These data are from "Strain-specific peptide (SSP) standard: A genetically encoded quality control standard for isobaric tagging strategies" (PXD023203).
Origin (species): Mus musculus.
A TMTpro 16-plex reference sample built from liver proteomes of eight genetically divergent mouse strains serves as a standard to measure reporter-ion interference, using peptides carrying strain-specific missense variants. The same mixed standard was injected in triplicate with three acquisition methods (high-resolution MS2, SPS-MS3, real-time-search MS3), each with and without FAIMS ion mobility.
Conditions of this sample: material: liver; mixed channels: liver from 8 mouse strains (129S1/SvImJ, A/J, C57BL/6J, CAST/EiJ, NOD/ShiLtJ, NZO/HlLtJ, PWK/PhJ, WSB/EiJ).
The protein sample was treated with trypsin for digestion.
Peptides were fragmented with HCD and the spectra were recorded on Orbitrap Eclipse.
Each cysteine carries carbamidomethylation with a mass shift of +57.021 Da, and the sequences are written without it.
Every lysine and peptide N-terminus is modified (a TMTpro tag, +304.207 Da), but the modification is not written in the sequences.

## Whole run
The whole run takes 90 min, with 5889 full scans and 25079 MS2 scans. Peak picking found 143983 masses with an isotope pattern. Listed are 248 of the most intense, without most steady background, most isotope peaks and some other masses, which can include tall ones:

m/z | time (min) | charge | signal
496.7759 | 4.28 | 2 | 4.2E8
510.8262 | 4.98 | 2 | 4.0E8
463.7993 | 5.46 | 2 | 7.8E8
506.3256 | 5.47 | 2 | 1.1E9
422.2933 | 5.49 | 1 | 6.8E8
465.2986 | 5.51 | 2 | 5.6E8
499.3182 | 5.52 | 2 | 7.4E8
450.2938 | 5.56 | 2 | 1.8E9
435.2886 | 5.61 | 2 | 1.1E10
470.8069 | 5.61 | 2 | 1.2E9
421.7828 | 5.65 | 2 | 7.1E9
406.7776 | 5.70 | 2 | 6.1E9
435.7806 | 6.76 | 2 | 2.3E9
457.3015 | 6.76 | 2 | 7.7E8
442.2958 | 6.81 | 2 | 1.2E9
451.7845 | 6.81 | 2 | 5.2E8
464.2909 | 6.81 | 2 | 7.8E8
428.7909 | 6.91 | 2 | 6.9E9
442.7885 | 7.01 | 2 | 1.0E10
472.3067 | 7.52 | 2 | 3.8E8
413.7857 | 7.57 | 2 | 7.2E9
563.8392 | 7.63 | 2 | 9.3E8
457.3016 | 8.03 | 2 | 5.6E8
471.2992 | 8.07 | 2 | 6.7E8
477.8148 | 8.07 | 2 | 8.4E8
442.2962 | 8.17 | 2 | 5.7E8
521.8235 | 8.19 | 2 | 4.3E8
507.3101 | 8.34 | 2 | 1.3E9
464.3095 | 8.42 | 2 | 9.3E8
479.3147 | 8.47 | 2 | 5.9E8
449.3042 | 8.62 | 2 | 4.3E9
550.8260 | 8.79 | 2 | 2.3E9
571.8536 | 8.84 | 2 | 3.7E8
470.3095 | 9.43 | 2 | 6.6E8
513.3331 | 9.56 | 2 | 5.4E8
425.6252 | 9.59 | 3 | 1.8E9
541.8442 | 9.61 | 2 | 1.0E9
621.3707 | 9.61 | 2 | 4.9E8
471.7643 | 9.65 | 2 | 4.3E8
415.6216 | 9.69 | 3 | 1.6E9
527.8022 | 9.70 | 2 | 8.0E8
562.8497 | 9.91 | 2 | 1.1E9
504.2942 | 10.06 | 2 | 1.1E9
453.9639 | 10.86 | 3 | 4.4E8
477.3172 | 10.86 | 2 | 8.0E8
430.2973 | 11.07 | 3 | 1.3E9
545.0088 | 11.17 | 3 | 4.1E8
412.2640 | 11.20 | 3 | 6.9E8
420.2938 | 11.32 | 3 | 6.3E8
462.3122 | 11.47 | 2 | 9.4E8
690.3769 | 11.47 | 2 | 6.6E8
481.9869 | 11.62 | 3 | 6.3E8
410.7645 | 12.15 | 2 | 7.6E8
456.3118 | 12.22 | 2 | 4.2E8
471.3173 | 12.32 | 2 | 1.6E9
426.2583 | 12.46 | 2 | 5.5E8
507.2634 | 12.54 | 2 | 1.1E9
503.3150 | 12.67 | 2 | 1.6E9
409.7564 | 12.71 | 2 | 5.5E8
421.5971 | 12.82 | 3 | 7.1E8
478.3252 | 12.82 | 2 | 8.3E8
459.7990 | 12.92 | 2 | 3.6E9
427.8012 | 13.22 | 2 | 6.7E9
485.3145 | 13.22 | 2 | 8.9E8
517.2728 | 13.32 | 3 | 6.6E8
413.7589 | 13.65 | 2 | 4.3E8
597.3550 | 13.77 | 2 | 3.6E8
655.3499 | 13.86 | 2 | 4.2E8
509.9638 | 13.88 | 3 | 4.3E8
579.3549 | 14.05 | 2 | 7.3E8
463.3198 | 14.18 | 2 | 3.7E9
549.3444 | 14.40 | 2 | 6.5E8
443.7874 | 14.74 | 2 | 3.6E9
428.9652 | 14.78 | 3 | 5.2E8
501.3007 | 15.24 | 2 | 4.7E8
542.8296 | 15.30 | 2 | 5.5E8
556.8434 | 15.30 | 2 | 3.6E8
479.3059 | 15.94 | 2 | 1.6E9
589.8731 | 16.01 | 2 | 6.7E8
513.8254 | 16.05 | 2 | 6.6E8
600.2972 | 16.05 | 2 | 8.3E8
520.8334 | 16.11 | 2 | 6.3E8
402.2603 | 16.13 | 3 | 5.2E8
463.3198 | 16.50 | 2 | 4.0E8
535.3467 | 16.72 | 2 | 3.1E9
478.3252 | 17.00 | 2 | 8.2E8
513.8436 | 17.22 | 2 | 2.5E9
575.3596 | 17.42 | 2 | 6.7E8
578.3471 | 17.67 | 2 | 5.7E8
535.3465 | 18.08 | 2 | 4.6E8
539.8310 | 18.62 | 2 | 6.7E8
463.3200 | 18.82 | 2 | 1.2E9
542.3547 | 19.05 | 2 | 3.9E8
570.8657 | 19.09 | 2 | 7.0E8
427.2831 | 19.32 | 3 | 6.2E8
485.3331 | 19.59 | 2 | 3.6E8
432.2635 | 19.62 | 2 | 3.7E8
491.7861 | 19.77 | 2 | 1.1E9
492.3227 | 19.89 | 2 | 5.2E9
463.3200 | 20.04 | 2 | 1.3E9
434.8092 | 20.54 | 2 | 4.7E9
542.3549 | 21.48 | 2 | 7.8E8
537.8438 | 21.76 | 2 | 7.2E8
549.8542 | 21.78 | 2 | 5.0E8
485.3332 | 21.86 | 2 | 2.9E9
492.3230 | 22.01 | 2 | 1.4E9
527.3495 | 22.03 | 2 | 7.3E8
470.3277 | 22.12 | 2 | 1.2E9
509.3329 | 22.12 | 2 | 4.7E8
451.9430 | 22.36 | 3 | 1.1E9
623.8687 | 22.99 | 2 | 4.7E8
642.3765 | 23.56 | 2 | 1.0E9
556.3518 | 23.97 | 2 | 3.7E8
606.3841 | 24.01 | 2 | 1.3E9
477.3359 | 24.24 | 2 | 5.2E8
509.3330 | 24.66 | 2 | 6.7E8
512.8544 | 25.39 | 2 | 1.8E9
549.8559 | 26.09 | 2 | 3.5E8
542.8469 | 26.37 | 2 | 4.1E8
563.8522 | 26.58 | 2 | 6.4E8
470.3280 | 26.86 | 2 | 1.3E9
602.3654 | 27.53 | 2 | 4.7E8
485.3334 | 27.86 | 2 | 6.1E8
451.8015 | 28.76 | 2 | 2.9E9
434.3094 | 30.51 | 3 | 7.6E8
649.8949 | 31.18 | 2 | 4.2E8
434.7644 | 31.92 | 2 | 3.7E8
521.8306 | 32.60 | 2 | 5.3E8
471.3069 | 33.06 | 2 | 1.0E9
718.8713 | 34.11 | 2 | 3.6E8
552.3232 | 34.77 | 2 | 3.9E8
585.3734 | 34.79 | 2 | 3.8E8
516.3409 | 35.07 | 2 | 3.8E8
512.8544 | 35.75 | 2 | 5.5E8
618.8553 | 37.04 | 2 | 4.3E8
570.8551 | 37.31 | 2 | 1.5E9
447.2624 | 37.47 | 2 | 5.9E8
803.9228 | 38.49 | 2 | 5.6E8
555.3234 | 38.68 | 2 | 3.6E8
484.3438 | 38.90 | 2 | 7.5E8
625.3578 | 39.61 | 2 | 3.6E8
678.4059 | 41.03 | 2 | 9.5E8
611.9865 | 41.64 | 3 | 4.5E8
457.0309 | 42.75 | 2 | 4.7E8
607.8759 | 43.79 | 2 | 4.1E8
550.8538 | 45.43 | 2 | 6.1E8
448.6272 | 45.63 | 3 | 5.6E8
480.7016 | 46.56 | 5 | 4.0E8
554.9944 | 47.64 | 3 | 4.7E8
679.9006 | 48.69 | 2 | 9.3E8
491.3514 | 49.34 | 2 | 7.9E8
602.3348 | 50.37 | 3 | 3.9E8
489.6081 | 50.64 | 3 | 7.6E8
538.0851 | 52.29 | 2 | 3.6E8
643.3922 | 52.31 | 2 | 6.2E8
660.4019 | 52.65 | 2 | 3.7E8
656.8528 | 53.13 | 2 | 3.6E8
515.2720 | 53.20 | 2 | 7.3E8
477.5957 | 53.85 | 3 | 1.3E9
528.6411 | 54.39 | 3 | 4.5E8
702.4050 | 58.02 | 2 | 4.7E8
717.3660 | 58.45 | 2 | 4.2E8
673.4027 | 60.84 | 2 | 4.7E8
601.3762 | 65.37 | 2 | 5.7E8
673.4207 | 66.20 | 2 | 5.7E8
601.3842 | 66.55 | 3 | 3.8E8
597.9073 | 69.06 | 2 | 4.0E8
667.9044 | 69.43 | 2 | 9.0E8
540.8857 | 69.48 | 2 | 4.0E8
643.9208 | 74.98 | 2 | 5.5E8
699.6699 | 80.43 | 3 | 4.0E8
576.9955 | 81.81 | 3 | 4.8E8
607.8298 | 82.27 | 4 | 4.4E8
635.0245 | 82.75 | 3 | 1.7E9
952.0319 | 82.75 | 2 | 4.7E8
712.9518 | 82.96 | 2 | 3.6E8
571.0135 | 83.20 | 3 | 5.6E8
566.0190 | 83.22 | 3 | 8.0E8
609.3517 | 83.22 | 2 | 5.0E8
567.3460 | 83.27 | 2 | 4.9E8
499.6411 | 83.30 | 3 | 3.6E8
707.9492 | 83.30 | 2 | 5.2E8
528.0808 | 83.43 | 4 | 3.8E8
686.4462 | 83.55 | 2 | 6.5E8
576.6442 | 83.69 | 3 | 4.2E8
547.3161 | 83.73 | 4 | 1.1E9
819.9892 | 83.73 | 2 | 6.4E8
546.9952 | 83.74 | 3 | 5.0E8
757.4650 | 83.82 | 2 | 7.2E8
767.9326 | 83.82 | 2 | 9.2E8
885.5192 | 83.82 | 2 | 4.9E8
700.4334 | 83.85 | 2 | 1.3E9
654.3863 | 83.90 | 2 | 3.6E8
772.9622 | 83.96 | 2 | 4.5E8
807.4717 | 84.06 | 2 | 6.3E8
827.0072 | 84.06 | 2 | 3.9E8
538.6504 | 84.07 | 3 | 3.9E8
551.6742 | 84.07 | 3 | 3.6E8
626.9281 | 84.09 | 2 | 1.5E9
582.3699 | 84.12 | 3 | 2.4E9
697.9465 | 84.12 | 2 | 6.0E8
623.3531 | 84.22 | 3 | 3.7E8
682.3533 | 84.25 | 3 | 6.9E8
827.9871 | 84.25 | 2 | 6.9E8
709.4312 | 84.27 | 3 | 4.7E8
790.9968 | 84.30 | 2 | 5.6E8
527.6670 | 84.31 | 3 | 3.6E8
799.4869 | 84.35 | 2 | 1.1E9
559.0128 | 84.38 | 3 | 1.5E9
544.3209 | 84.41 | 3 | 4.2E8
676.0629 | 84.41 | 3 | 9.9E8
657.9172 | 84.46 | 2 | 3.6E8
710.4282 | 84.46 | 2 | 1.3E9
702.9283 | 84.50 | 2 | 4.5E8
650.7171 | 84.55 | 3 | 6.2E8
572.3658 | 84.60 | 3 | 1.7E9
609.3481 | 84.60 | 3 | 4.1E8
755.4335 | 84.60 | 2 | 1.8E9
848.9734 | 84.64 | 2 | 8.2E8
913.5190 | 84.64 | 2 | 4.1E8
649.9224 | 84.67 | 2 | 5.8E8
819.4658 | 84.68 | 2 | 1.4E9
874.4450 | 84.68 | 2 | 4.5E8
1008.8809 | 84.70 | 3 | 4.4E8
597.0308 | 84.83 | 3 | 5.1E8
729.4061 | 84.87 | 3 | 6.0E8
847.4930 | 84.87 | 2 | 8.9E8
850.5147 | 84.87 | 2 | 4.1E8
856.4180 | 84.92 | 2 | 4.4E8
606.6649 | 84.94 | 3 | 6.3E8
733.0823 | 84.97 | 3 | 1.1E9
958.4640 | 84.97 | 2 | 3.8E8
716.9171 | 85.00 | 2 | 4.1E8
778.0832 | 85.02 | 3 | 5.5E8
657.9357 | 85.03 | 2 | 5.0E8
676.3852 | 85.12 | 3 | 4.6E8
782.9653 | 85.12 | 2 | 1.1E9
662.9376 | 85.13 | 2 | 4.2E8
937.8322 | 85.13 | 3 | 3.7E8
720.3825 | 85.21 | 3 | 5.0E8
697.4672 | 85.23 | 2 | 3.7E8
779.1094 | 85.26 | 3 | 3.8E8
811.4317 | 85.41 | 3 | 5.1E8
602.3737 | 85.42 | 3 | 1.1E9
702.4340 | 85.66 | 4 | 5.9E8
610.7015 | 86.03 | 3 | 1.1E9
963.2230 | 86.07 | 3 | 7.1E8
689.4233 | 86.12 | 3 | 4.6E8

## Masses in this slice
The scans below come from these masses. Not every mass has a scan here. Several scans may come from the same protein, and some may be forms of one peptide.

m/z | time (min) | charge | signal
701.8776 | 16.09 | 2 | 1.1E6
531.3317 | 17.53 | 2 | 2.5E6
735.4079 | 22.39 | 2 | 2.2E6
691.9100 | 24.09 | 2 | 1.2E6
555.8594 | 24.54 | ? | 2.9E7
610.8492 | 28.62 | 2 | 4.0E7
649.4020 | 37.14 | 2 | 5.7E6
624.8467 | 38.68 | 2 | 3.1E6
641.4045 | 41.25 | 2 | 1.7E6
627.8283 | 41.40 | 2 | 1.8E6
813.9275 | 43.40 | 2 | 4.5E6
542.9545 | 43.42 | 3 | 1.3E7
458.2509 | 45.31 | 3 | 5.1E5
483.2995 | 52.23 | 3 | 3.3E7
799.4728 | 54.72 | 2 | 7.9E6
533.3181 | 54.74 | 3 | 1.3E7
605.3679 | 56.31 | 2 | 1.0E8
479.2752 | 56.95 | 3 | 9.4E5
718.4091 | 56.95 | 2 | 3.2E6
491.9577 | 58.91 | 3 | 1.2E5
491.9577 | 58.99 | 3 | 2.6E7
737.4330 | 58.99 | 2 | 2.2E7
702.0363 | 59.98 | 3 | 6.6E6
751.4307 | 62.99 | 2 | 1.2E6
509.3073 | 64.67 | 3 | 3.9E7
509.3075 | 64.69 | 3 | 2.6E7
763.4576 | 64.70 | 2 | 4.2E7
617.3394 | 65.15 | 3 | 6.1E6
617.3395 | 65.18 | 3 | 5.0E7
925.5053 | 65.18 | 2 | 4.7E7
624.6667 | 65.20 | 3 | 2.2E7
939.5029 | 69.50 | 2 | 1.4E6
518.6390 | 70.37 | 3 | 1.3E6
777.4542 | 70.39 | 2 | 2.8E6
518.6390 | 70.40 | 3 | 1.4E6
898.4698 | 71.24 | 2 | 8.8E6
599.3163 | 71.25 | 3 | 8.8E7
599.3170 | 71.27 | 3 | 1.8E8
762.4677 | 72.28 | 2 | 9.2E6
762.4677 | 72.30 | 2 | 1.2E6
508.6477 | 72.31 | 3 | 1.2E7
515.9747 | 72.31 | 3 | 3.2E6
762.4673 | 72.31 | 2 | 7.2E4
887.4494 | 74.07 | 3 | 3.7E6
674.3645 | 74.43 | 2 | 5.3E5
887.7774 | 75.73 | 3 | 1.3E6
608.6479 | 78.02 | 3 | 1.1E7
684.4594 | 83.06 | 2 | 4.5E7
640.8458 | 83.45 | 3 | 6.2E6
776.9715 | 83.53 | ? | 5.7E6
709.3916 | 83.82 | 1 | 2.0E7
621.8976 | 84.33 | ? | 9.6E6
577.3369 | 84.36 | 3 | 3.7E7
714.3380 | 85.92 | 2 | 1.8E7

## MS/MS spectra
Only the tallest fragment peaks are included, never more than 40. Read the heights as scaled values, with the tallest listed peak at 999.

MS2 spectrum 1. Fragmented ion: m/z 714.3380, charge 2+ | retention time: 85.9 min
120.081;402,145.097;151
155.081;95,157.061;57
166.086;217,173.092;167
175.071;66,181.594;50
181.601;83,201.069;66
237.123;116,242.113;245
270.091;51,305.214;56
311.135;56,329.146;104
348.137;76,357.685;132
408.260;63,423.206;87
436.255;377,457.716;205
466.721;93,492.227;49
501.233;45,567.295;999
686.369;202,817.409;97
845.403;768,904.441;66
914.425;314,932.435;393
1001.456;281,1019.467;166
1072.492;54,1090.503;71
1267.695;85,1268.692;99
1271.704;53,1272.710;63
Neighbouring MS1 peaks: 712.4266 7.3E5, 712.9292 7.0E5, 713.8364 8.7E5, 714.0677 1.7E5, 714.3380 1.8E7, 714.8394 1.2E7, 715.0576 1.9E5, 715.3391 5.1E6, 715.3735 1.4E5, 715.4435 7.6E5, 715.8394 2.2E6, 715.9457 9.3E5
Peptide matches:
1. MMFMSSATAF (prob. 99%)
Fragment ions:
mz,ion
120.081,F immonium
145.097,int AT-28
155.081,int AT-18
157.061,int SS-18
166.086,y1
173.092,int AT
175.071,int SS
237.123,y2
305.214,tag ion
408.260,a1
436.255,b1
567.295,b2
686.369,a3
817.409,a4
845.403,b4
904.441,a5
914.425,b5-18
932.435,b5
1001.456,b6-18
1019.467,b6
1072.492,b7-18
1090.503,b7

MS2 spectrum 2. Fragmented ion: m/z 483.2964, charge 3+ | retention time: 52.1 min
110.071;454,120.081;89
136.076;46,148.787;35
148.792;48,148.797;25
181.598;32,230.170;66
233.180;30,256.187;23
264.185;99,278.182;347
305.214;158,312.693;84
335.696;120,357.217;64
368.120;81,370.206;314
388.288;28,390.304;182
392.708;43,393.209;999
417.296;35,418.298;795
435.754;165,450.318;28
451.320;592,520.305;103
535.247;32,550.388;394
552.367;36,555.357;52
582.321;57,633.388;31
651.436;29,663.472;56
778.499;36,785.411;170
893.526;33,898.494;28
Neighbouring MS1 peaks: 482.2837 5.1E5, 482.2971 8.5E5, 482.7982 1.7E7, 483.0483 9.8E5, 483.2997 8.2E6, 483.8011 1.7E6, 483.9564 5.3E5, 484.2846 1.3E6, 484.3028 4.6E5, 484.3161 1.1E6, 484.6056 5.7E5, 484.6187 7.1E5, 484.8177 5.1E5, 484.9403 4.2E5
Peptide matches:
1. IHS(fo)DIVK (prob. 90%)
Fragment ions:
mz,ion
110.071,H immonium
278.182,b2^2
305.214,tag ion
335.696,b3^2
368.120,int HS(fo)D
390.304,a1
393.209,b4^2
418.298,b1
451.320,y1
550.388,y2
555.357,b2
663.472,y3
778.499,y4
785.411,b4
893.526,y5
898.494,b5

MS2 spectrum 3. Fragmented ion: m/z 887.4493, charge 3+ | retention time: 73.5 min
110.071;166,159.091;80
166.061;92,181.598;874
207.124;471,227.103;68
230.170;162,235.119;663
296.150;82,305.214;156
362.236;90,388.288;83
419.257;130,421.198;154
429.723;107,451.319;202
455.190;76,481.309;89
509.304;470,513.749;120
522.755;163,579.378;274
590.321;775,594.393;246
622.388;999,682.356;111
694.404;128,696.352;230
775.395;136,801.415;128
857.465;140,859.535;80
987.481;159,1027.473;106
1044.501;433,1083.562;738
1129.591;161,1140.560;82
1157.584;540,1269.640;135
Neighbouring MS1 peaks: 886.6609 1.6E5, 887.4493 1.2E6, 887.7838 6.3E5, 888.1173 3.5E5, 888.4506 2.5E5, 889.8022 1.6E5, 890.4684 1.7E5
Peptide matches:
1. NGNPNGEGLPHWPEYDQK (prob. 99%)
Fragment ions:
mz,ion
110.071,H immonium
159.091,W immonium
207.124,int PH-28
227.103,int PE
235.119,int PH
305.214,tag ion
419.257,b1
421.198,int PHW
451.319,y1
455.190,int PNGEG
579.378,y2
590.321,b3
694.404,y3
696.352,b11^2
801.415,b5
857.465,y4
987.481,b7
1027.473,b8-17
1044.501,b8
1083.562,y6
1129.591,a9
1140.560,b9-17
1157.584,b9
1269.640,y7

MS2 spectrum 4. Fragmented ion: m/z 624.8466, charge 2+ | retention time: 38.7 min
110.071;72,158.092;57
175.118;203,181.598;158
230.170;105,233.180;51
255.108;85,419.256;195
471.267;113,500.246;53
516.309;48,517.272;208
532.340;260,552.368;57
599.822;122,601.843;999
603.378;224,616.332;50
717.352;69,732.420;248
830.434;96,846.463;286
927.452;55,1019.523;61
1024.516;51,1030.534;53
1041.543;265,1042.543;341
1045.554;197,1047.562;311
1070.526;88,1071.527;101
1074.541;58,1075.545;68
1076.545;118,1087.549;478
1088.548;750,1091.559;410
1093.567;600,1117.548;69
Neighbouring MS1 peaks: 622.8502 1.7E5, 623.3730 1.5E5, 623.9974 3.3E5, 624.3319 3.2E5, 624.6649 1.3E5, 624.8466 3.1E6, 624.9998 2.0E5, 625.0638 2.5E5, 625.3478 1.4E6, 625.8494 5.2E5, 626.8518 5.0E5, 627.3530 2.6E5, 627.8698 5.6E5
Peptide matches:
1. NLAENIS(fo)R (prob. 90%)
Fragment ions:
mz,ion
158.092,y1-17
175.118,y1
419.256,b1
500.246,y4-17
517.272,y4
532.340,b2
603.378,b3
616.332,p-17^2
717.352,y6
732.420,b4
830.434,y7
846.463,b5

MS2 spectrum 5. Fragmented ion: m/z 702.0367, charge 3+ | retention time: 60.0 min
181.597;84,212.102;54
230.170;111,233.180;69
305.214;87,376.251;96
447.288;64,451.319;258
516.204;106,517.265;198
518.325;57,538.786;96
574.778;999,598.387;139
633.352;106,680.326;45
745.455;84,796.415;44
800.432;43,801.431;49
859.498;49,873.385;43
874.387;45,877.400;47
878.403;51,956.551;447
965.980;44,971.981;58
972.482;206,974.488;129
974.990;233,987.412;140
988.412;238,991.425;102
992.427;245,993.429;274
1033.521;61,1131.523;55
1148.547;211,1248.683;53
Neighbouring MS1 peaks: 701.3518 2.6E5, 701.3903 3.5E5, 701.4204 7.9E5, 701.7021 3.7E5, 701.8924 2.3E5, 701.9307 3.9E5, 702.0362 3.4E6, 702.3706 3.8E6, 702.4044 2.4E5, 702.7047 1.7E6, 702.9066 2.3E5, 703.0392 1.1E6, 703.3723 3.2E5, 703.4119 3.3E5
Peptide matches:
1. AAADREDDPNFFK (prob. 99%)
Fragment ions:
mz,ion
212.102,int PN
305.214,tag ion
376.251,b1
447.288,b2
451.319,y1
516.204,int DRED
517.265,b7^2
518.325,b3
574.778,b8^2
598.387,y2
633.352,b4
680.326,b10^2
745.455,y3
859.498,y4
956.551,y5
1033.521,b7
1131.523,b8-17
1148.547,b8

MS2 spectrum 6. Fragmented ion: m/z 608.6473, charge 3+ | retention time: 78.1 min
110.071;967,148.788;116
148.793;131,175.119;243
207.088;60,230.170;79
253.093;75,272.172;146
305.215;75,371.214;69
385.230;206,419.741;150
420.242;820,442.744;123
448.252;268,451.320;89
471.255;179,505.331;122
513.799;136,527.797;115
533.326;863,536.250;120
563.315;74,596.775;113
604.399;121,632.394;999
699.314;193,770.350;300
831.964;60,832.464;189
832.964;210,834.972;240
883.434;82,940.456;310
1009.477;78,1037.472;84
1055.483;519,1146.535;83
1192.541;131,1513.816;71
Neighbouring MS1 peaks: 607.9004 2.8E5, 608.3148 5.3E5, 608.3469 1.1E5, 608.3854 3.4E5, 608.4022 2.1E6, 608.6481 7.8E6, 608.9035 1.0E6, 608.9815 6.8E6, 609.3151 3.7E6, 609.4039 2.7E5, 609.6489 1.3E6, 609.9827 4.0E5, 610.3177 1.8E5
Peptide matches:
1. DIVHS(fo)GLAYTMER (prob. 90%)
Fragment ions:
mz,ion
110.071,H immonium
175.119,y1
253.093,int HS(fo)
305.215,tag ion
385.230,b4^2
420.242,b1
442.744,b5^2
471.255,b6^2
505.331,a2
527.797,b7^2
533.326,b2
536.250,y4
563.315,b8^2
596.775,y10^2
604.399,a3
632.394,b3
699.314,y5
770.350,y6
883.434,y7
940.456,y8
1037.472,y9-18
1055.483,y9
1192.541,y10

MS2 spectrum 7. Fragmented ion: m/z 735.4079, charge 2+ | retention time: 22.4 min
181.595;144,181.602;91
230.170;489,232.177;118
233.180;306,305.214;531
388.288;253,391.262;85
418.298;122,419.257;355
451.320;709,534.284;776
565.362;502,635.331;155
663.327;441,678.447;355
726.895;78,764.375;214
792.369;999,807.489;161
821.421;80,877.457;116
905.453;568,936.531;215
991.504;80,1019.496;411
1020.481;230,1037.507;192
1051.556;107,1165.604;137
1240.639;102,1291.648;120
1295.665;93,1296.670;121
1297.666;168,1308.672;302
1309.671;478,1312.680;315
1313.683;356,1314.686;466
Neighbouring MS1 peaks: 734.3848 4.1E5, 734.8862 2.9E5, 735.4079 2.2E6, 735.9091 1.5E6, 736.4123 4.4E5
Peptide matches:
1. NDEELNK (prob. 99%)
Fragment ions:
mz,ion
305.214,tag ion
391.262,a1
419.257,b1
451.320,y1
534.284,b2
565.362,y2
635.331,a3
663.327,b3
678.447,y3
726.895,p-17^2
764.375,a4
792.369,b4
807.489,y4
877.457,a5
905.453,b5
936.531,y5
991.504,a6
1019.496,b6
1051.556,y6

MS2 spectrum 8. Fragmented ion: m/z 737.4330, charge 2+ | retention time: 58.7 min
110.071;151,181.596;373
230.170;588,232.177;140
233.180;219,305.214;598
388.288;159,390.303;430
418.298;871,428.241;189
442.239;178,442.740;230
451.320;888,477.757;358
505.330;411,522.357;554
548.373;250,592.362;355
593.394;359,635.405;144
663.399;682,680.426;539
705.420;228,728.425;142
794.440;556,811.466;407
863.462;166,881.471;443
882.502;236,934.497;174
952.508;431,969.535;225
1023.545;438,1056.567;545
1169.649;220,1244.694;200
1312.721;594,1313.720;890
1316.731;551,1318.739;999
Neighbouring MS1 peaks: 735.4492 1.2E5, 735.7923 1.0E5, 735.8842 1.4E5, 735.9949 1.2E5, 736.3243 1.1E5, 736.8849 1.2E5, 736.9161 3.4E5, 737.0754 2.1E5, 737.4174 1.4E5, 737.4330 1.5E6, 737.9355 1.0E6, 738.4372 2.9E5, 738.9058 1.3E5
Peptide matches:
1. LSSAMSAAK (prob. 99%)
Fragment ions:
mz,ion
305.214,tag ion
390.303,a1
418.298,b1
451.320,y1
505.330,b2
522.357,y2
592.362,b3
593.394,y3
635.405,a4
663.399,b4
680.426,y4
728.425,p-18^2
794.440,b5
811.466,y5
863.462,b6-18
881.471,b6
882.502,y6
934.497,b7-18
952.508,b7
969.535,y7
1023.545,b8
1056.567,y8

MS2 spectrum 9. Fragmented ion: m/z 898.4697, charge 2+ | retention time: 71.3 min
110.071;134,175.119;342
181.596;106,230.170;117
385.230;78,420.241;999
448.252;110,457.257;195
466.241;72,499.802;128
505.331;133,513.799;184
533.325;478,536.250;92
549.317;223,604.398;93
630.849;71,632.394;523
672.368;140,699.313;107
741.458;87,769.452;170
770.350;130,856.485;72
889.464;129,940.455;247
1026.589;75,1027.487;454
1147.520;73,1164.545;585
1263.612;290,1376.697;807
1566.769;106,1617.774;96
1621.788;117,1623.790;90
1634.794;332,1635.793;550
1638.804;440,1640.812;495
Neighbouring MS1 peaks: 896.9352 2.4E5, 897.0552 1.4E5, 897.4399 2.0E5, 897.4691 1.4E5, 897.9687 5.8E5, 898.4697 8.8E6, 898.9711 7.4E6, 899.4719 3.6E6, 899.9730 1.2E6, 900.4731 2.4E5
Relative to scan 6, the neutral mass is about 28.00 Da lighter. Shared peaks include that scan's b1, b2, b3, y1, y4, y5, y6 and y8. Moved by the same mass, divided by the ion's charge: that scan's b6^2 to 457.257, b7^2 to 513.799, b8^2 to 549.317, y9 to 1027.487, y10 to 1164.545.
Peptide matches:
1. DIVHSGLAYTMER (prob. 99%)
Fragment ions:
mz,ion
110.071,H immonium
175.119,y1
420.241,b1
448.252,b6-18^2
457.257,b6^2
505.331,a2
513.799,b7^2
533.325,b2
536.250,y4
549.317,b8^2
604.398,a3
630.849,b9^2
632.394,b3
672.368,b10-18^2
699.313,y5
741.458,a4
769.452,b4
770.350,y6
856.485,b5
889.464,p-18^2
940.455,y8
1026.589,b7
1027.487,y9
1147.520,y10-17
1164.545,y10
1263.612,y11
1376.697,y12

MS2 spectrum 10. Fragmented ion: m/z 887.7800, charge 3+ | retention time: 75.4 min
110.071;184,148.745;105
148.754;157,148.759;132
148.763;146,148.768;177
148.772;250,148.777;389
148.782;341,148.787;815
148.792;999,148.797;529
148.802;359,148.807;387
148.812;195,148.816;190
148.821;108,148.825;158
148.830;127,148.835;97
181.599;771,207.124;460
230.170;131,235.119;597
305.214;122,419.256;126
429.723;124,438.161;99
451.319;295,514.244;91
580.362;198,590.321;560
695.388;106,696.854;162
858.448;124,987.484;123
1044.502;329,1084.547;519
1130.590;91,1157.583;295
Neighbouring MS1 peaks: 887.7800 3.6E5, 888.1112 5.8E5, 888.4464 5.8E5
Peptide matches:
1. NGNPNGEGLPHWPEYDEK (prob. 90%)
Fragment ions:
mz,ion
110.071,H immonium
305.214,tag ion
419.256,b1
451.319,y1
580.362,y2
590.321,b3
695.388,y3
987.484,b7
1044.502,b8
1084.547,y6
1157.583,b9

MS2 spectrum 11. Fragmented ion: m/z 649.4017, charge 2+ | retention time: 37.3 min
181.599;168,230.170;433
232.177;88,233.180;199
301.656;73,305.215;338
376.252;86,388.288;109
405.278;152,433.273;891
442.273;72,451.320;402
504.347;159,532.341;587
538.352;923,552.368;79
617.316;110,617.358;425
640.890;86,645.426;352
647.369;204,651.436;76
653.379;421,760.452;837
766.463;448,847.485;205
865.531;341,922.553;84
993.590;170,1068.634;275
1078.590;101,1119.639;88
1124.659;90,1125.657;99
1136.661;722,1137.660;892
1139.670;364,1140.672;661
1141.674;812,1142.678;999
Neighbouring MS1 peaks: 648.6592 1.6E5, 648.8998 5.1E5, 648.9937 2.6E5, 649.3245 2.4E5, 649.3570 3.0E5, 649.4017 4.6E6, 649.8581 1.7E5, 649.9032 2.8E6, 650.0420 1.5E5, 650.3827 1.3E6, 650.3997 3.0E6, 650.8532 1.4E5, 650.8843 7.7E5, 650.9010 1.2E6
Peptide matches:
1. AGVDVTK (prob. 99%)
Fragment ions:
mz,ion
305.215,tag ion
376.252,b1
405.278,a2
433.273,b2
451.320,y1
504.347,a3
532.341,b3
552.368,y2
640.890,p-17^2
647.369,b4
651.436,y3
766.463,y4
847.485,b6
865.531,y5
922.553,y6

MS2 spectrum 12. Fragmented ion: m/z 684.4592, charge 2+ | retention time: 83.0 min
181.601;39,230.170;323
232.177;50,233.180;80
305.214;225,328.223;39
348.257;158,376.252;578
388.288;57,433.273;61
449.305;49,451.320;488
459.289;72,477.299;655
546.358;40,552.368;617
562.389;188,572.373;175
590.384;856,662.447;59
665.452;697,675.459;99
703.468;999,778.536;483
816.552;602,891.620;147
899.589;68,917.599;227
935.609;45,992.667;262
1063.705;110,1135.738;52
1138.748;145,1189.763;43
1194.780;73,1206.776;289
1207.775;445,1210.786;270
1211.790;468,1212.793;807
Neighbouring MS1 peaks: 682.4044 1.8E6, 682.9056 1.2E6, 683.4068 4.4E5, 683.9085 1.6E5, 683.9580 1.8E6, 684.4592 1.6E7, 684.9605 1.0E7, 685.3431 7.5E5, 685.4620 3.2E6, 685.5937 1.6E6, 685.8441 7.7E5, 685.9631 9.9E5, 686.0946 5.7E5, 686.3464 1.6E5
Peptide matches:
1. ATIILTK (prob. 99%)
Fragment ions:
mz,ion
305.214,tag ion
328.223,int TII
348.257,a1
376.252,b1
449.305,a2
451.320,y1
459.289,b2-18
477.299,b2
552.368,y2
562.389,a3
572.373,b3-18
590.384,b3
665.452,y3
675.459,p-18^2
703.468,b4
778.536,y4
816.552,b5
891.620,y5
899.589,b6-18
917.599,b6
992.667,y6

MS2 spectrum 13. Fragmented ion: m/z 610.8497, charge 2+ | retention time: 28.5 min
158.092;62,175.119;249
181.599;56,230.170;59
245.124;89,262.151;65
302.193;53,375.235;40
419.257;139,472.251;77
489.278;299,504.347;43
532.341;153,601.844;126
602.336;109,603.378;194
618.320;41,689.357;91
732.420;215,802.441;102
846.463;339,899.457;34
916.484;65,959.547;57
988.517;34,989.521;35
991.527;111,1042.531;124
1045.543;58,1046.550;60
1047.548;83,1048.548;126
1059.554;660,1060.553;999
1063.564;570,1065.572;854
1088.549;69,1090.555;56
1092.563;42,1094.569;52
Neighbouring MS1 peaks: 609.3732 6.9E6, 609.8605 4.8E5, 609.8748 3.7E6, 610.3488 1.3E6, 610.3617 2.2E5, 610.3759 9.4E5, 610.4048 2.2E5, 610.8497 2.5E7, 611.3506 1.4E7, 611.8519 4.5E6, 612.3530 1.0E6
Compared with scan 4, this peptide measures about 27.99 Da lighter. The peaks in common include that scan's b1, b2, b3, b4, b5 and y1. Moved by the same mass: scan 4's y4 to 489.278, y6 to 689.357, y7 to 802.441.
Peptide matches:
1. NLAENISR (prob. 99%)
Fragment ions:
mz,ion
158.092,y1-17
175.119,y1
245.124,y2-17
262.151,y2
375.235,y3
419.257,b1
472.251,y4-17
489.278,y4
504.347,a2
532.341,b2
601.844,p-18^2
602.336,p-17^2
603.378,b3
618.320,y5
689.357,y6
732.420,b4
802.441,y7
846.463,b5
959.547,b6

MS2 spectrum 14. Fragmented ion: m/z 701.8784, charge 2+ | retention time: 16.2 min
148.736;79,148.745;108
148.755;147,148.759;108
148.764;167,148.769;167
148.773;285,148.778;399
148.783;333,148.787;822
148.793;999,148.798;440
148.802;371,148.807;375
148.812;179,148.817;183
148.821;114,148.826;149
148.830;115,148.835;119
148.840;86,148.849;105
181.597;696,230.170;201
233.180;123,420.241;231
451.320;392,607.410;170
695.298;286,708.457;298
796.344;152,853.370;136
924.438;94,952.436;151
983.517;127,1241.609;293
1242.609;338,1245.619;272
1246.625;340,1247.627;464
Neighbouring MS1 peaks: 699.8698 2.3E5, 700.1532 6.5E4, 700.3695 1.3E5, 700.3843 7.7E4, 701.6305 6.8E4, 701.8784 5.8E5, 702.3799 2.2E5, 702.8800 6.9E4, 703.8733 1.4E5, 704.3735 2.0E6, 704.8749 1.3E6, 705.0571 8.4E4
Peptide matches:
1. DCDTGVK (prob. 99%)
Fragment ions:
mz,ion
420.241,b1
451.320,y1
607.410,y3
695.298,b3
708.457,y4
796.344,b4
853.370,b5
924.438,a6
952.436,b6
983.517,y6

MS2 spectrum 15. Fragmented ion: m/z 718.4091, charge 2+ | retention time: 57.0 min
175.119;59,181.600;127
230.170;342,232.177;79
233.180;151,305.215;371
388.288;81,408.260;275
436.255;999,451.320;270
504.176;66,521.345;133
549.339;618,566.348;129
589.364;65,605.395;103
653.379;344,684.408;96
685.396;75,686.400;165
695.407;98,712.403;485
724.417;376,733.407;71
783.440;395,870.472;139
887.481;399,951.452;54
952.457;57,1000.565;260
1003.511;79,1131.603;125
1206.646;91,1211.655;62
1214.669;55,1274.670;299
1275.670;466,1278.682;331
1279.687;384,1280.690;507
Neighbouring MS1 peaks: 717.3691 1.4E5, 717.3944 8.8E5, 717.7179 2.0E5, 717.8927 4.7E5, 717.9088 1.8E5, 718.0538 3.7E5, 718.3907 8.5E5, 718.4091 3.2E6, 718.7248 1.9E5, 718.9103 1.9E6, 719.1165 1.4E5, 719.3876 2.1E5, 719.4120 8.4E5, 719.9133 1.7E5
Peptide matches:
1. MIYASS(fo)K (prob. 90%)
Fragment ions:
mz,ion
305.215,tag ion
408.260,a1
436.255,b1
451.320,y1
521.345,a2
549.339,b2
566.348,y2
653.379,y3
684.408,a3
712.403,b3
724.417,y4
783.440,b4
870.472,b5
887.481,y5
1000.565,y6

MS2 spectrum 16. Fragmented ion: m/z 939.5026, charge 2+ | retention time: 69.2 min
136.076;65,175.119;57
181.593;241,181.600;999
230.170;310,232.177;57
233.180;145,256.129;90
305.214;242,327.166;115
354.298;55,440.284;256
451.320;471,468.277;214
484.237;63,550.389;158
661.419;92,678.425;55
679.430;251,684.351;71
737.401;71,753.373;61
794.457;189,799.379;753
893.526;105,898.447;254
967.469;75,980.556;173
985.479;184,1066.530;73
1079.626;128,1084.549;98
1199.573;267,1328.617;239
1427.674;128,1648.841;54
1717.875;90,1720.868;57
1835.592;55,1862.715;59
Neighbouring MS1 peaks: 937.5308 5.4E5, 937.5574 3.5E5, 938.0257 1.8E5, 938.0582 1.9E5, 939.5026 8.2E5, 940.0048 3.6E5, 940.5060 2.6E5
Peptide matches:
1. YS(fo)TDVSVDEVK (prob. 50%)
2. YST(fo)DVSVDEVK (prob. 40%)
Same sequence; the site is what is uncertain.
Fragment ions for the first candidate:
mz,ion
136.076,Y immonium
305.214,tag ion
440.284,a1
451.320,y1
468.277,b1
550.389,y2
661.419,y3-18
679.430,y3
684.351,b3
794.457,y4
799.379,b4
893.526,y5
898.447,b5
967.469,b6-18
980.556,y6
985.479,b6
1066.530,b7-18
1079.626,y7
1084.549,b7
1199.573,b8
1328.617,b9
1427.674,b10

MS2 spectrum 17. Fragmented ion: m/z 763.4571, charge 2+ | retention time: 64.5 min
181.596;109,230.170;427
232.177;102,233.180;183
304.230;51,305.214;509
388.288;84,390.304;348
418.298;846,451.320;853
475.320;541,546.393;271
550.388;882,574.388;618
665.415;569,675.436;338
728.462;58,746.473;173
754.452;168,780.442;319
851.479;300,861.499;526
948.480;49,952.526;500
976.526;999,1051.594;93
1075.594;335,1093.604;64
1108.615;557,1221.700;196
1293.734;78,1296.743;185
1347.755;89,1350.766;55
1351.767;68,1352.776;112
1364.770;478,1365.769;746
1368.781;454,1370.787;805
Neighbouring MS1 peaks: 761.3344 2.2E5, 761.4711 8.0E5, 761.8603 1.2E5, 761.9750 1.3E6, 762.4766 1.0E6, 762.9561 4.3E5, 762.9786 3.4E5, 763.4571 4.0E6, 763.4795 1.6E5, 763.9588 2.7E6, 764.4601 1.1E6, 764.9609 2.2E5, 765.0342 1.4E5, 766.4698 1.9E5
Peptide matches:
1. LGVTADDVK (prob. 99%)
Fragment ions:
mz,ion
305.214,tag ion
390.304,a1
418.298,b1
451.320,y1
475.320,b2
546.393,a3
550.388,y2
574.388,b3
665.415,y3
675.436,b4
728.462,b5-18
746.473,b5
754.452,p-18^2
780.442,y4
851.479,y5
861.499,b6
952.526,y6
976.526,b7
1051.594,y7
1075.594,b8
1108.615,y8

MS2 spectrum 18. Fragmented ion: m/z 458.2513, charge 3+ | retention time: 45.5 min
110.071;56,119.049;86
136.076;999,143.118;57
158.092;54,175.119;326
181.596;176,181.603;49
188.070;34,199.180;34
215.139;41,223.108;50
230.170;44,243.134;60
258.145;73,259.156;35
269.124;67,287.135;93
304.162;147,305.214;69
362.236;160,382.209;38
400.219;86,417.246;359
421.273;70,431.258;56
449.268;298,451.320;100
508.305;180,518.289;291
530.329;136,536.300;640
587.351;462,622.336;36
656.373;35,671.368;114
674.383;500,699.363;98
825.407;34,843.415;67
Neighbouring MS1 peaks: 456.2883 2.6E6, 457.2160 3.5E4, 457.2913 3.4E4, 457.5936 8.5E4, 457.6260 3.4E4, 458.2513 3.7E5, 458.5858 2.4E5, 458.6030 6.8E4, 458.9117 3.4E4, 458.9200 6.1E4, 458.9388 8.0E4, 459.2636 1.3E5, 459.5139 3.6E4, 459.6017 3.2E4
Peptide matches:
1. GSSYSGLLER (prob. 99%)
Fragment ions:
mz,ion
136.076,Y immonium
158.092,y1-17
175.119,y1
215.139,int LE-28
243.134,int LE
258.145,int SGL
287.135,y2-17
304.162,y2
305.214,tag ion
362.236,b1
400.219,y3-17
417.246,y3
421.273,a2
431.258,b2-18
449.268,b2
508.305,a3
518.289,b3-18
530.329,y4
536.300,b3
587.351,y5
656.373,y6-18
671.368,a4
674.383,y6
699.363,b4
825.407,b6-18
843.415,b6

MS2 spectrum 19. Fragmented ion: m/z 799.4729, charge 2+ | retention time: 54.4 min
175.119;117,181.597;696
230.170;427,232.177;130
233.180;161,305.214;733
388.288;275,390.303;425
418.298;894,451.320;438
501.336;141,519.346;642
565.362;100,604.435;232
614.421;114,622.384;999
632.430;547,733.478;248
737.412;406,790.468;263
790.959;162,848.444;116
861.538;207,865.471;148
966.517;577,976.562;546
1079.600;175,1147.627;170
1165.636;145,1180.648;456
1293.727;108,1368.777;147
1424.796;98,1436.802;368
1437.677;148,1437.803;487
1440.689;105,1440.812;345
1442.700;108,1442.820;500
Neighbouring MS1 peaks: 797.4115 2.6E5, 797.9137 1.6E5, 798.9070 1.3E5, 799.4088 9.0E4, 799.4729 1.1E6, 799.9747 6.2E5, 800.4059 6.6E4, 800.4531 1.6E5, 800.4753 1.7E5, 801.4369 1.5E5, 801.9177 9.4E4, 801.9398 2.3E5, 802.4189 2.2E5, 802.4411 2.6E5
Peptide matches:
1. LTITQDGNK (prob. 99%)
Fragment ions:
mz,ion
305.214,tag ion
390.303,a1
418.298,b1
451.320,y1
501.336,b2-18
519.346,b2
565.362,y2
604.435,a3
614.421,b3-18
622.384,y3
632.430,b3
733.478,b4
737.412,y4
790.468,p-18^2
790.959,p-17^2
848.444,y5-17
861.538,b5
865.471,y5
966.517,y6
976.562,b6
1079.600,y7
1147.627,b8
1180.648,y8

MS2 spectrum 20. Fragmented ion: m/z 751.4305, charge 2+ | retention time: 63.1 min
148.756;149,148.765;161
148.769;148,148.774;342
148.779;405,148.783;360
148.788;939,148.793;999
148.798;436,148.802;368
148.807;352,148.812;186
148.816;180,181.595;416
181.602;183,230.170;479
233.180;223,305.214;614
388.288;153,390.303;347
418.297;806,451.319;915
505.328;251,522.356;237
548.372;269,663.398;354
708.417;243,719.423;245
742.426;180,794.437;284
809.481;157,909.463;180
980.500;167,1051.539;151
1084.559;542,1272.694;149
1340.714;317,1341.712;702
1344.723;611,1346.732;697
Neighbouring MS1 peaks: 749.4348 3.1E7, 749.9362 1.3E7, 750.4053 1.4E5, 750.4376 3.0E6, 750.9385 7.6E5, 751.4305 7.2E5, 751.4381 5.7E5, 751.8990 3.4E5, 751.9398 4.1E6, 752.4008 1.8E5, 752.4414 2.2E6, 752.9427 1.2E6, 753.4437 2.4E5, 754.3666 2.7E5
Against scan 8, the neutral mass is about 28.00 Da heavier. Shared peaks include scan 8's b1, b2, b4, b5, y1 and y2. Shifted by that mass: that scan's b6 to 909.463, b7 to 980.500, b8 to 1051.539, y4 to 708.417, y8 to 1084.559.
Peptide matches:
1. LSSAMS(fo)AAK (prob. 90%)
Fragment ions:
mz,ion
305.214,tag ion
390.303,a1
418.297,b1
451.319,y1
505.328,b2
522.356,y2
663.398,b4
708.417,y4
742.426,p-18^2
794.437,b5
909.463,b6
980.500,b7
1051.539,b8
1084.559,y8

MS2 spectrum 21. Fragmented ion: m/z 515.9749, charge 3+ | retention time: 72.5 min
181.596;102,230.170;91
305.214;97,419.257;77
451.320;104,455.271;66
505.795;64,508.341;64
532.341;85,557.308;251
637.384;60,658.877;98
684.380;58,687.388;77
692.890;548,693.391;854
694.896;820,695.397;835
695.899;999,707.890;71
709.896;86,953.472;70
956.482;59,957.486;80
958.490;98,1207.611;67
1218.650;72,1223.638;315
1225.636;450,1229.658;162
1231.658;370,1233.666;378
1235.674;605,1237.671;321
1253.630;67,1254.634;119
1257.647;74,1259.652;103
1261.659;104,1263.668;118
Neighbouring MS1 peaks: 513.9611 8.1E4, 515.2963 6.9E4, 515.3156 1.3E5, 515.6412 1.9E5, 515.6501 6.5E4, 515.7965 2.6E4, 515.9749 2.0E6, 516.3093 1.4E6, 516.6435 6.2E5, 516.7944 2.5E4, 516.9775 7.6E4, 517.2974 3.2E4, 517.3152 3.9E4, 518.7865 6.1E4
Peptide matches:
1. NIILEEGK and a sodium ion in place of a proton (+21.982 Da), position not fixed by the fragments (prob. 40%)
Fragment ions:
mz,ion
305.214,tag ion
419.257,b1
451.320,y1
508.341,y2
532.341,b2

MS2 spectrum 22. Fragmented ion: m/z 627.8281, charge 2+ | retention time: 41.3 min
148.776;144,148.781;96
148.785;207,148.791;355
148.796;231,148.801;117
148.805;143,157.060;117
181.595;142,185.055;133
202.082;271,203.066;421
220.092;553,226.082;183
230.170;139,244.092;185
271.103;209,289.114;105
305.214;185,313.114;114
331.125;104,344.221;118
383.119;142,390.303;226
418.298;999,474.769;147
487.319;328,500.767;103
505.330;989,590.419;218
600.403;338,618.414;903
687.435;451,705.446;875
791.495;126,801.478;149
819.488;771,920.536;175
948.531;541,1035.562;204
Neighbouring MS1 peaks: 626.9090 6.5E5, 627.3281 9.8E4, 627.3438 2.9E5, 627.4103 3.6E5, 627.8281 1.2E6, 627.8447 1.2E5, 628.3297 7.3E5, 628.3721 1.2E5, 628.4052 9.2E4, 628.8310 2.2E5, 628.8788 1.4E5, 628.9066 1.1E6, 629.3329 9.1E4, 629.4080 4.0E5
Peptide matches:
1. ISLSNESSN (prob. 99%)
Fragment ions:
mz,ion
202.082,y2-18
203.066,y2-17
220.092,y2
226.082,int NE-18
244.092,int NE
289.114,y3-18
305.214,tag ion
313.114,int SNE-18
331.125,int SNE
390.303,a1
418.298,b1
487.319,b2-18
505.330,b2
590.419,a3
600.403,b3-18
618.414,b3
687.435,b4-18
705.446,b4
791.495,a5
801.478,b5-18
819.488,b5
920.536,a6
948.531,b6
1035.562,b7

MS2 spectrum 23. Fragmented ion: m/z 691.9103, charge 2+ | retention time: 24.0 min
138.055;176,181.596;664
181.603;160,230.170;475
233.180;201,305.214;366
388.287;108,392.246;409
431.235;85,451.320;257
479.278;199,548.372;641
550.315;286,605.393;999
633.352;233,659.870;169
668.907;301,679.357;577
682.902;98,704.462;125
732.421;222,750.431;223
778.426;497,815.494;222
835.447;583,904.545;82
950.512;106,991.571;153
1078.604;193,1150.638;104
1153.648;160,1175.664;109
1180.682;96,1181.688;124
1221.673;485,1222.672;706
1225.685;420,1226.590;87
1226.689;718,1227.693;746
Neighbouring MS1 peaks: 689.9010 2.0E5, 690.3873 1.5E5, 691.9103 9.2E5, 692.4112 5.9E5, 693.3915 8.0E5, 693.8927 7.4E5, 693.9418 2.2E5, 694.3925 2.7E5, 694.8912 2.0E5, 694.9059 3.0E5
Peptide matches:
1. SSAT(fo)VGPK (prob. 90%)
Fragment ions:
mz,ion
305.214,tag ion
392.246,b1
451.320,y1
479.278,b2
548.372,y2
550.315,b3
605.393,y3
679.357,b4
682.902,p-18^2
704.462,y4
750.431,a5
778.426,b5
815.494,y5-18
835.447,b6
904.545,y6
991.571,y7

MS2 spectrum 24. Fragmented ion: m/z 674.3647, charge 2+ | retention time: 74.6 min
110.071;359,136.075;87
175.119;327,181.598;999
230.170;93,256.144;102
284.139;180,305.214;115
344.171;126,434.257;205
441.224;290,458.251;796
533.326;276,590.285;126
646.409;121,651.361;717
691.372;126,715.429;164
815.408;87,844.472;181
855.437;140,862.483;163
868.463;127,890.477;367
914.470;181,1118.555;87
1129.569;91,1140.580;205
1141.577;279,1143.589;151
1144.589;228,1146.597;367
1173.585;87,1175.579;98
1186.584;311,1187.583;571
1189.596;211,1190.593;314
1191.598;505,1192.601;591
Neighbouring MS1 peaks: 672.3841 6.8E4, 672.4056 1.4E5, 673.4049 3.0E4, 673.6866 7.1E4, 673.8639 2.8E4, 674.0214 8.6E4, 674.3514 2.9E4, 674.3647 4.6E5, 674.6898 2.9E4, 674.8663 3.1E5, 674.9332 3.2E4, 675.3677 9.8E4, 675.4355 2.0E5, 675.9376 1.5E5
Peptide matches:
1. EVLS(fo)EPWR (prob. 75%)
Fragment ions:
mz,ion
175.119,y1
305.214,tag ion
344.171,y2-17
434.257,b1
441.224,y3-17
458.251,y3
533.326,b2
646.409,b3
815.408,y6
862.483,a5
890.477,b5
914.470,y7

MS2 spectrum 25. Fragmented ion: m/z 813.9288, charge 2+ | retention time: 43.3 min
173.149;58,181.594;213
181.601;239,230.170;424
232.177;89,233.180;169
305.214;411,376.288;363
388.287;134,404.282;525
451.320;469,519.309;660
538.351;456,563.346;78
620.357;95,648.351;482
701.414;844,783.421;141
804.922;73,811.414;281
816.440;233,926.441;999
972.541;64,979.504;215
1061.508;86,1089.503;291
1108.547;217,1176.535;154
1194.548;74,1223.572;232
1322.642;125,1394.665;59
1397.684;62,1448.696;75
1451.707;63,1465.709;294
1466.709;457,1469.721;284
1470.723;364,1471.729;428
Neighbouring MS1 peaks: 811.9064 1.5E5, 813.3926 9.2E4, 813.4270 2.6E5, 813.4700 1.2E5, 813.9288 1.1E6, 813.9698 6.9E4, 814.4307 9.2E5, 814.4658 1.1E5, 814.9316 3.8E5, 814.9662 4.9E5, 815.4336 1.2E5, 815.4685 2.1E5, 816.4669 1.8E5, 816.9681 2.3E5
Peptide matches:
1. VDEYDYSK (prob. 99%)
Fragment ions:
mz,ion
305.214,tag ion
376.288,a1
404.282,b1
451.320,y1
519.309,b2
538.351,y2
620.357,a3
648.351,b3
701.414,y3
783.421,a4
804.922,p-18^2
811.414,b4
816.440,y4
926.441,b5
979.504,y5
1061.508,a6
1089.503,b6
1108.547,y6
1176.535,b7
1223.572,y7

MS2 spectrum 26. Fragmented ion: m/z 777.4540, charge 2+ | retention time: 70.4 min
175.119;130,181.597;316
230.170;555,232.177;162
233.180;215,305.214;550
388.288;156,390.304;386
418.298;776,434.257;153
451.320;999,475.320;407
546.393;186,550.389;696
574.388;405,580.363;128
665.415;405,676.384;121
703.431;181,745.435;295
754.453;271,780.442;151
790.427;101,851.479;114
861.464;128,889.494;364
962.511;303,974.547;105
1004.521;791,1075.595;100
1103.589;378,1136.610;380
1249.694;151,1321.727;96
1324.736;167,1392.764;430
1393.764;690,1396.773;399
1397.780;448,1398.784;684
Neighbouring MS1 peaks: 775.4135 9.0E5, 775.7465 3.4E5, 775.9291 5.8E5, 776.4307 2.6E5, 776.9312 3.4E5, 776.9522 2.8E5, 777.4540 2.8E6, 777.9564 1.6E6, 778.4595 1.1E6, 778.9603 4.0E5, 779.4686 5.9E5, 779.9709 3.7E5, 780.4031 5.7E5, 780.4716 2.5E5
Against scan 17, the neutral mass is about 27.99 Da heavier. Recurring here: scan 17's b1, b2, b3, y1, y2, y3, y4 and y5. Moved by the same mass: scan 17's b4 to 703.431, b6 to 889.494, b7 to 1004.521, b8 to 1103.589, y8 to 1136.610.
Peptide matches:
1. LGVT(fo)ADDVK (prob. 90%)
Fragment ions:
mz,ion
305.214,tag ion
390.304,a1
418.298,b1
451.320,y1
475.320,b2
546.393,a3
550.389,y2
574.388,b3
665.415,y3
703.431,b4
780.442,y4
851.479,y5
889.494,b6
962.511,y6-18
1004.521,b7
1075.595,a8
1103.589,b8
1136.610,y8

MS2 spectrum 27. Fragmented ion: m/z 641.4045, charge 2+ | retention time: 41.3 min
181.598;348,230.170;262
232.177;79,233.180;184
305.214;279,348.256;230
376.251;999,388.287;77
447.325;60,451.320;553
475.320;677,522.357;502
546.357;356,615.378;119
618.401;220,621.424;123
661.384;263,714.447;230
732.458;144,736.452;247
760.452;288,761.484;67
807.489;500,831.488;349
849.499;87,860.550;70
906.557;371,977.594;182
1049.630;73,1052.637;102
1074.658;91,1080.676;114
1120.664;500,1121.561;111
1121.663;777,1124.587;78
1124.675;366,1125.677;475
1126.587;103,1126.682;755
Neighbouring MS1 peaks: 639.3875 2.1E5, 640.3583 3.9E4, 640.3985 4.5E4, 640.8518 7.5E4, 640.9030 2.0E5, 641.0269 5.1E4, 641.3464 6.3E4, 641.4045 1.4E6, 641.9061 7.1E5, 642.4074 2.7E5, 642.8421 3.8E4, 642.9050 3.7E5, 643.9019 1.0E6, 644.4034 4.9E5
Peptide matches:
1. AVAS(fo)VAK (prob. 90%)
Fragment ions:
mz,ion
305.214,tag ion
348.256,a1
376.251,b1
447.325,a2
451.320,y1
475.320,b2
522.357,y2
546.357,b3
621.424,y3
661.384,b4
732.458,a5
736.452,y4
760.452,b5
807.489,y5
831.488,b6
906.557,y6

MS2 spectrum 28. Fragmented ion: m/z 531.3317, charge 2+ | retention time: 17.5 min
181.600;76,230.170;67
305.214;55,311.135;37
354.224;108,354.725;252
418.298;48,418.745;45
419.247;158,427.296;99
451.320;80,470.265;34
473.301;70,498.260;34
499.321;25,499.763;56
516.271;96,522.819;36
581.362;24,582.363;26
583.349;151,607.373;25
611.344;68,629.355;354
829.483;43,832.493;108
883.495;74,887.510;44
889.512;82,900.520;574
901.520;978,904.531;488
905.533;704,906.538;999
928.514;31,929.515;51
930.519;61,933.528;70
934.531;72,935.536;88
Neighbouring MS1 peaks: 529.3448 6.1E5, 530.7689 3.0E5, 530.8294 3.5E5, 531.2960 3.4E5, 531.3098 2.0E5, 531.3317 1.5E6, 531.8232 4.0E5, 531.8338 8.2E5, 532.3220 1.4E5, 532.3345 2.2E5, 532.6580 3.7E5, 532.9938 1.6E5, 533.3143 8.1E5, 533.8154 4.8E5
Peptide matches: unassigned

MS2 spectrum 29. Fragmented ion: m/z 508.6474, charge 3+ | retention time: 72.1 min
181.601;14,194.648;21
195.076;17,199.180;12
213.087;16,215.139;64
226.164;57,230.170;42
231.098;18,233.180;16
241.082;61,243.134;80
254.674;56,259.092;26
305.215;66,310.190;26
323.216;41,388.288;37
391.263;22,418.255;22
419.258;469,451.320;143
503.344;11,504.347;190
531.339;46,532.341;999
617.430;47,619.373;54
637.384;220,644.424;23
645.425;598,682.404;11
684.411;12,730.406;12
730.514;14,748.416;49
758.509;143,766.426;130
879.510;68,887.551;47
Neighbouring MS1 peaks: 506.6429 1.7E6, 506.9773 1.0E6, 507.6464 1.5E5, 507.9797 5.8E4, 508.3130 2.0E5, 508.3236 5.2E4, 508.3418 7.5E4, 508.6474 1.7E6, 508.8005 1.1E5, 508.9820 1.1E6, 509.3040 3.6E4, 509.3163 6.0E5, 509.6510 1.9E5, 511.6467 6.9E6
Peptide matches:
1. NIILEEGK (prob. 99%)
Fragment ions:
mz,ion
215.139,int LE-28
226.164,y1^2
231.098,int EE-28
241.082,int EE-18
243.134,int LE
254.674,y2^2
259.092,int EE
305.215,tag ion
310.190,y3-18^2
391.263,a1
419.258,b1
451.320,y1
504.347,a2
532.341,b2
617.430,a3
619.373,y3-18
637.384,y3
645.425,b3
730.514,a4
748.416,y4-18
758.509,b4
766.426,y4
879.510,y5
887.551,b5

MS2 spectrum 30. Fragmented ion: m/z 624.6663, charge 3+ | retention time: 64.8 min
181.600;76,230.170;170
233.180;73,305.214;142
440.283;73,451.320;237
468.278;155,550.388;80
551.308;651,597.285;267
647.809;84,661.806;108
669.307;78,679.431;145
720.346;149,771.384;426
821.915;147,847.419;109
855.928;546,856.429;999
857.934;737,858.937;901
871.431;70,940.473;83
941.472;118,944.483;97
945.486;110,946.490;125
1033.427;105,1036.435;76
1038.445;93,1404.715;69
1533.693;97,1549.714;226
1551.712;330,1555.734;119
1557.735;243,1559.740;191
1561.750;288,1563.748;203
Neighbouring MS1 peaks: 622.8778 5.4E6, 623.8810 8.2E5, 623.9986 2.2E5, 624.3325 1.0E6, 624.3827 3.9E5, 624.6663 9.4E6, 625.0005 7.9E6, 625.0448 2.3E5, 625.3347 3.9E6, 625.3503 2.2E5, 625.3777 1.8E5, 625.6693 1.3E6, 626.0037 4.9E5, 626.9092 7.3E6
Peptide matches:
1. YSTDVSVDEVK + a sodium ion in place of a proton (+21.982 Da) (site open) (prob. 40%)
Fragment ions:
mz,ion
305.214,tag ion
440.283,a1
451.320,y1
468.278,b1
550.388,y2
551.308,y7^2
771.384,b4
1404.715,y10

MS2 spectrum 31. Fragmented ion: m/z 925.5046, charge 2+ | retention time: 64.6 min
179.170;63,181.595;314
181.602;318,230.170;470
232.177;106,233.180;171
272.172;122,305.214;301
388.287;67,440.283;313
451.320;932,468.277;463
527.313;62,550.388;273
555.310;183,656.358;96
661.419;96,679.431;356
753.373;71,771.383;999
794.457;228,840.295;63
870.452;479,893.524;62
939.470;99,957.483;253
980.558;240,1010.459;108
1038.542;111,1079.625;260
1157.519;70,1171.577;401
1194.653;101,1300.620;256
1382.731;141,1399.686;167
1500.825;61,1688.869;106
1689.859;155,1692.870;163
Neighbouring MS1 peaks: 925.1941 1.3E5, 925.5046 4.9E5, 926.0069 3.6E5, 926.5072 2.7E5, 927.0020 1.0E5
Peptide matches:
1. YSTDVSVDEVK (prob. 99%)
Fragment ions:
mz,ion
305.214,tag ion
440.283,a1
451.320,y1
468.277,b1
527.313,a2
550.388,y2
555.310,b2
656.358,b3
661.419,y3-18
679.431,y3
753.373,b4-18
771.383,b4
794.457,y4
870.452,b5
893.524,y5
939.470,b6-18
957.483,b6
980.558,y6
1038.542,b7-18
1079.625,y7
1171.577,b8
1194.653,y8
1300.620,b9
1382.731,y10
1399.686,b10

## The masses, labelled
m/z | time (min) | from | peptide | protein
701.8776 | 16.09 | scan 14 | DCDTGVK | Col4a2
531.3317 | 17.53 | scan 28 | not assigned | -
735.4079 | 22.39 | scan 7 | NDEELNK | H2ax (or a close relative)
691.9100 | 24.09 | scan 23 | SSAT(fo)VGPK | H2ax
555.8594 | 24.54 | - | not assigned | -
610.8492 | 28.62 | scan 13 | NLAENISR | Pygl (or a close relative)
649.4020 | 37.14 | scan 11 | AGVDVTK | Sdha
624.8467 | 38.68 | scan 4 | NLAENIS(fo)R | Pygl (or a close relative)
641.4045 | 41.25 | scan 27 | AVAS(fo)VAK | Suclg2
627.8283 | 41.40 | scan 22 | ISLSNESSN | Pygl
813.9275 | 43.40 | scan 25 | VDEYDYSK | Sdha
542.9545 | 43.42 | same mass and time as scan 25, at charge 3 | VDEYDYSK | Sdha
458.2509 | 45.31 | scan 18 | GSSYSGLLER | Nadk2
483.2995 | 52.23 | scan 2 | IHS(fo)DIVK | Pygl
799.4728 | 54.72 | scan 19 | LTITQDGNK | Fabp2
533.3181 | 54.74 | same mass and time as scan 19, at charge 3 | LTITQDGNK | Fabp2
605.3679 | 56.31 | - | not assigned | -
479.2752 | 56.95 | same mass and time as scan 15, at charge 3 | MIYASS(fo)K | Cfl1 (or a close relative)
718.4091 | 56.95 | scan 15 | MIYASS(fo)K | Cfl1 (or a close relative)
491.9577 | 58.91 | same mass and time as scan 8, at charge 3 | LSSAMSAAK | Mdh1
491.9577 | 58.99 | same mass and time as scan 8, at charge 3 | LSSAMSAAK | Mdh1
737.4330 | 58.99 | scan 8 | LSSAMSAAK | Mdh1
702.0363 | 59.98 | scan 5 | AAADREDDPNFFK | Glud1
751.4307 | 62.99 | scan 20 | LSSAMS(fo)AAK | Mdh1
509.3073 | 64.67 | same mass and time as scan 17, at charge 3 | LGVTADDVK | Mdh1
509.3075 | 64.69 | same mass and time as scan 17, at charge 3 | LGVTADDVK | Mdh1
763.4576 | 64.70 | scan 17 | LGVTADDVK | Mdh1
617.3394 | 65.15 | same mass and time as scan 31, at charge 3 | YSTDVSVDEVK | Glud1
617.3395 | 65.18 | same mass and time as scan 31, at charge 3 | YSTDVSVDEVK | Glud1
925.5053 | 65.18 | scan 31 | YSTDVSVDEVK | Glud1
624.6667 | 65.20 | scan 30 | YSTDVSVDEVK plus a sodium ion in place of a proton (+21.982 Da), site not determined (only a guess) | Glud1, if the peptide is right
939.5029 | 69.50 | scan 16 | YS(fo)TDVSVDEVK (site uncertain) | Glud1
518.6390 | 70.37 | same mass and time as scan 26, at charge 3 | LGVT(fo)ADDVK | Mdh1
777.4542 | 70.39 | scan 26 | LGVT(fo)ADDVK | Mdh1
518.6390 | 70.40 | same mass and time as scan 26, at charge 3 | LGVT(fo)ADDVK | Mdh1
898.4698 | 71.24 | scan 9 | DIVHSGLAYTMER | Glud1
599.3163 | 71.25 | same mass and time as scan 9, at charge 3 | DIVHSGLAYTMER | Glud1
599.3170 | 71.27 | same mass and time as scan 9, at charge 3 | DIVHSGLAYTMER | Glud1
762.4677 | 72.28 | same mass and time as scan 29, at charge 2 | NIILEEGK | Cfl1
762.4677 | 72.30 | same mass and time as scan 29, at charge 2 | NIILEEGK | Cfl1
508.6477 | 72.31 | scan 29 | NIILEEGK | Cfl1
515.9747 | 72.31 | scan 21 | NIILEEGK with a sodium ion in place of a proton (+21.982 Da); the site is not settled (only a guess) | Cfl1, if the peptide is right
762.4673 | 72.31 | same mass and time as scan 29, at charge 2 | NIILEEGK | Cfl1
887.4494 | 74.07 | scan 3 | NGNPNGEGLPHWPEYDQK | Ces1
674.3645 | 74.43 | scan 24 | EVLS(fo)EPWR (uncertain) | Cpt1a, if the peptide is right
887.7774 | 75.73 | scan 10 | NGNPNGEGLPHWPEYDEK | a variant or close relative of Ces1d
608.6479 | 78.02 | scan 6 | DIVHS(fo)GLAYTMER | Glud1
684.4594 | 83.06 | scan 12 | ATIILTK | Mgst1
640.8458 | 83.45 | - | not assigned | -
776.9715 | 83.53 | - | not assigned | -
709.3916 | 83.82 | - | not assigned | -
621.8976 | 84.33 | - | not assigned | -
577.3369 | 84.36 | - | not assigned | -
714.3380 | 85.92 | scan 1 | MMFMSSATAF | Mgst1

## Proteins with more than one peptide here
- Scans 1 and 12: 2 peptides of Microsomal glutathione S-transferase 1 (Mgst1, Q91VS7). These scans cover residues 20-36 of its 155 residues.
- Scans 2, 4, 13 and 22: 3 peptides of Glycogen phosphorylase, liver form (Pygl, Q9ET01). These scans cover residues 271-278, 459-465 and 835-843 of its 850 residues. 1 of the peptides could also come from a close relative.
- Scans 5, 6, 9, 16 and 31: 3 peptides of Glutamate dehydrogenase 1, mitochondrial (Glud1, P26443). These scans cover residues 56-68, 152-162 and 504-516 of its 558 residues. Scan 30 may belong here too.
- Scans 7 and 23: 2 peptides of Histone H2AX (H2ax, P27661). These scans cover residues 90-96 and 121-128 of its 143 residues. 1 of the peptides could also come from a close relative.
- Scans 8, 17, 20 and 26: 2 peptides of Malate dehydrogenase, cytoplasmic (Mdh1, P14152). These scans cover residues 171-179 and 240-248 of its 334 residues.
- Scans 11 and 25: 2 peptides of Succinate dehydrogenase [ubiquinone] flavoprotein subunit, mitochondrial (Sdha, Q8K2B3). These scans cover residues 391-397 and 601-608 of its 664 residues.
- Scans 15 and 29: 2 peptides of Cofilin-1 (Cfl1, P18760). These scans cover residues 46-53 and 115-121 of its 166 residues. 1 of the peptides could also come from a close relative. Scan 21 may belong here too.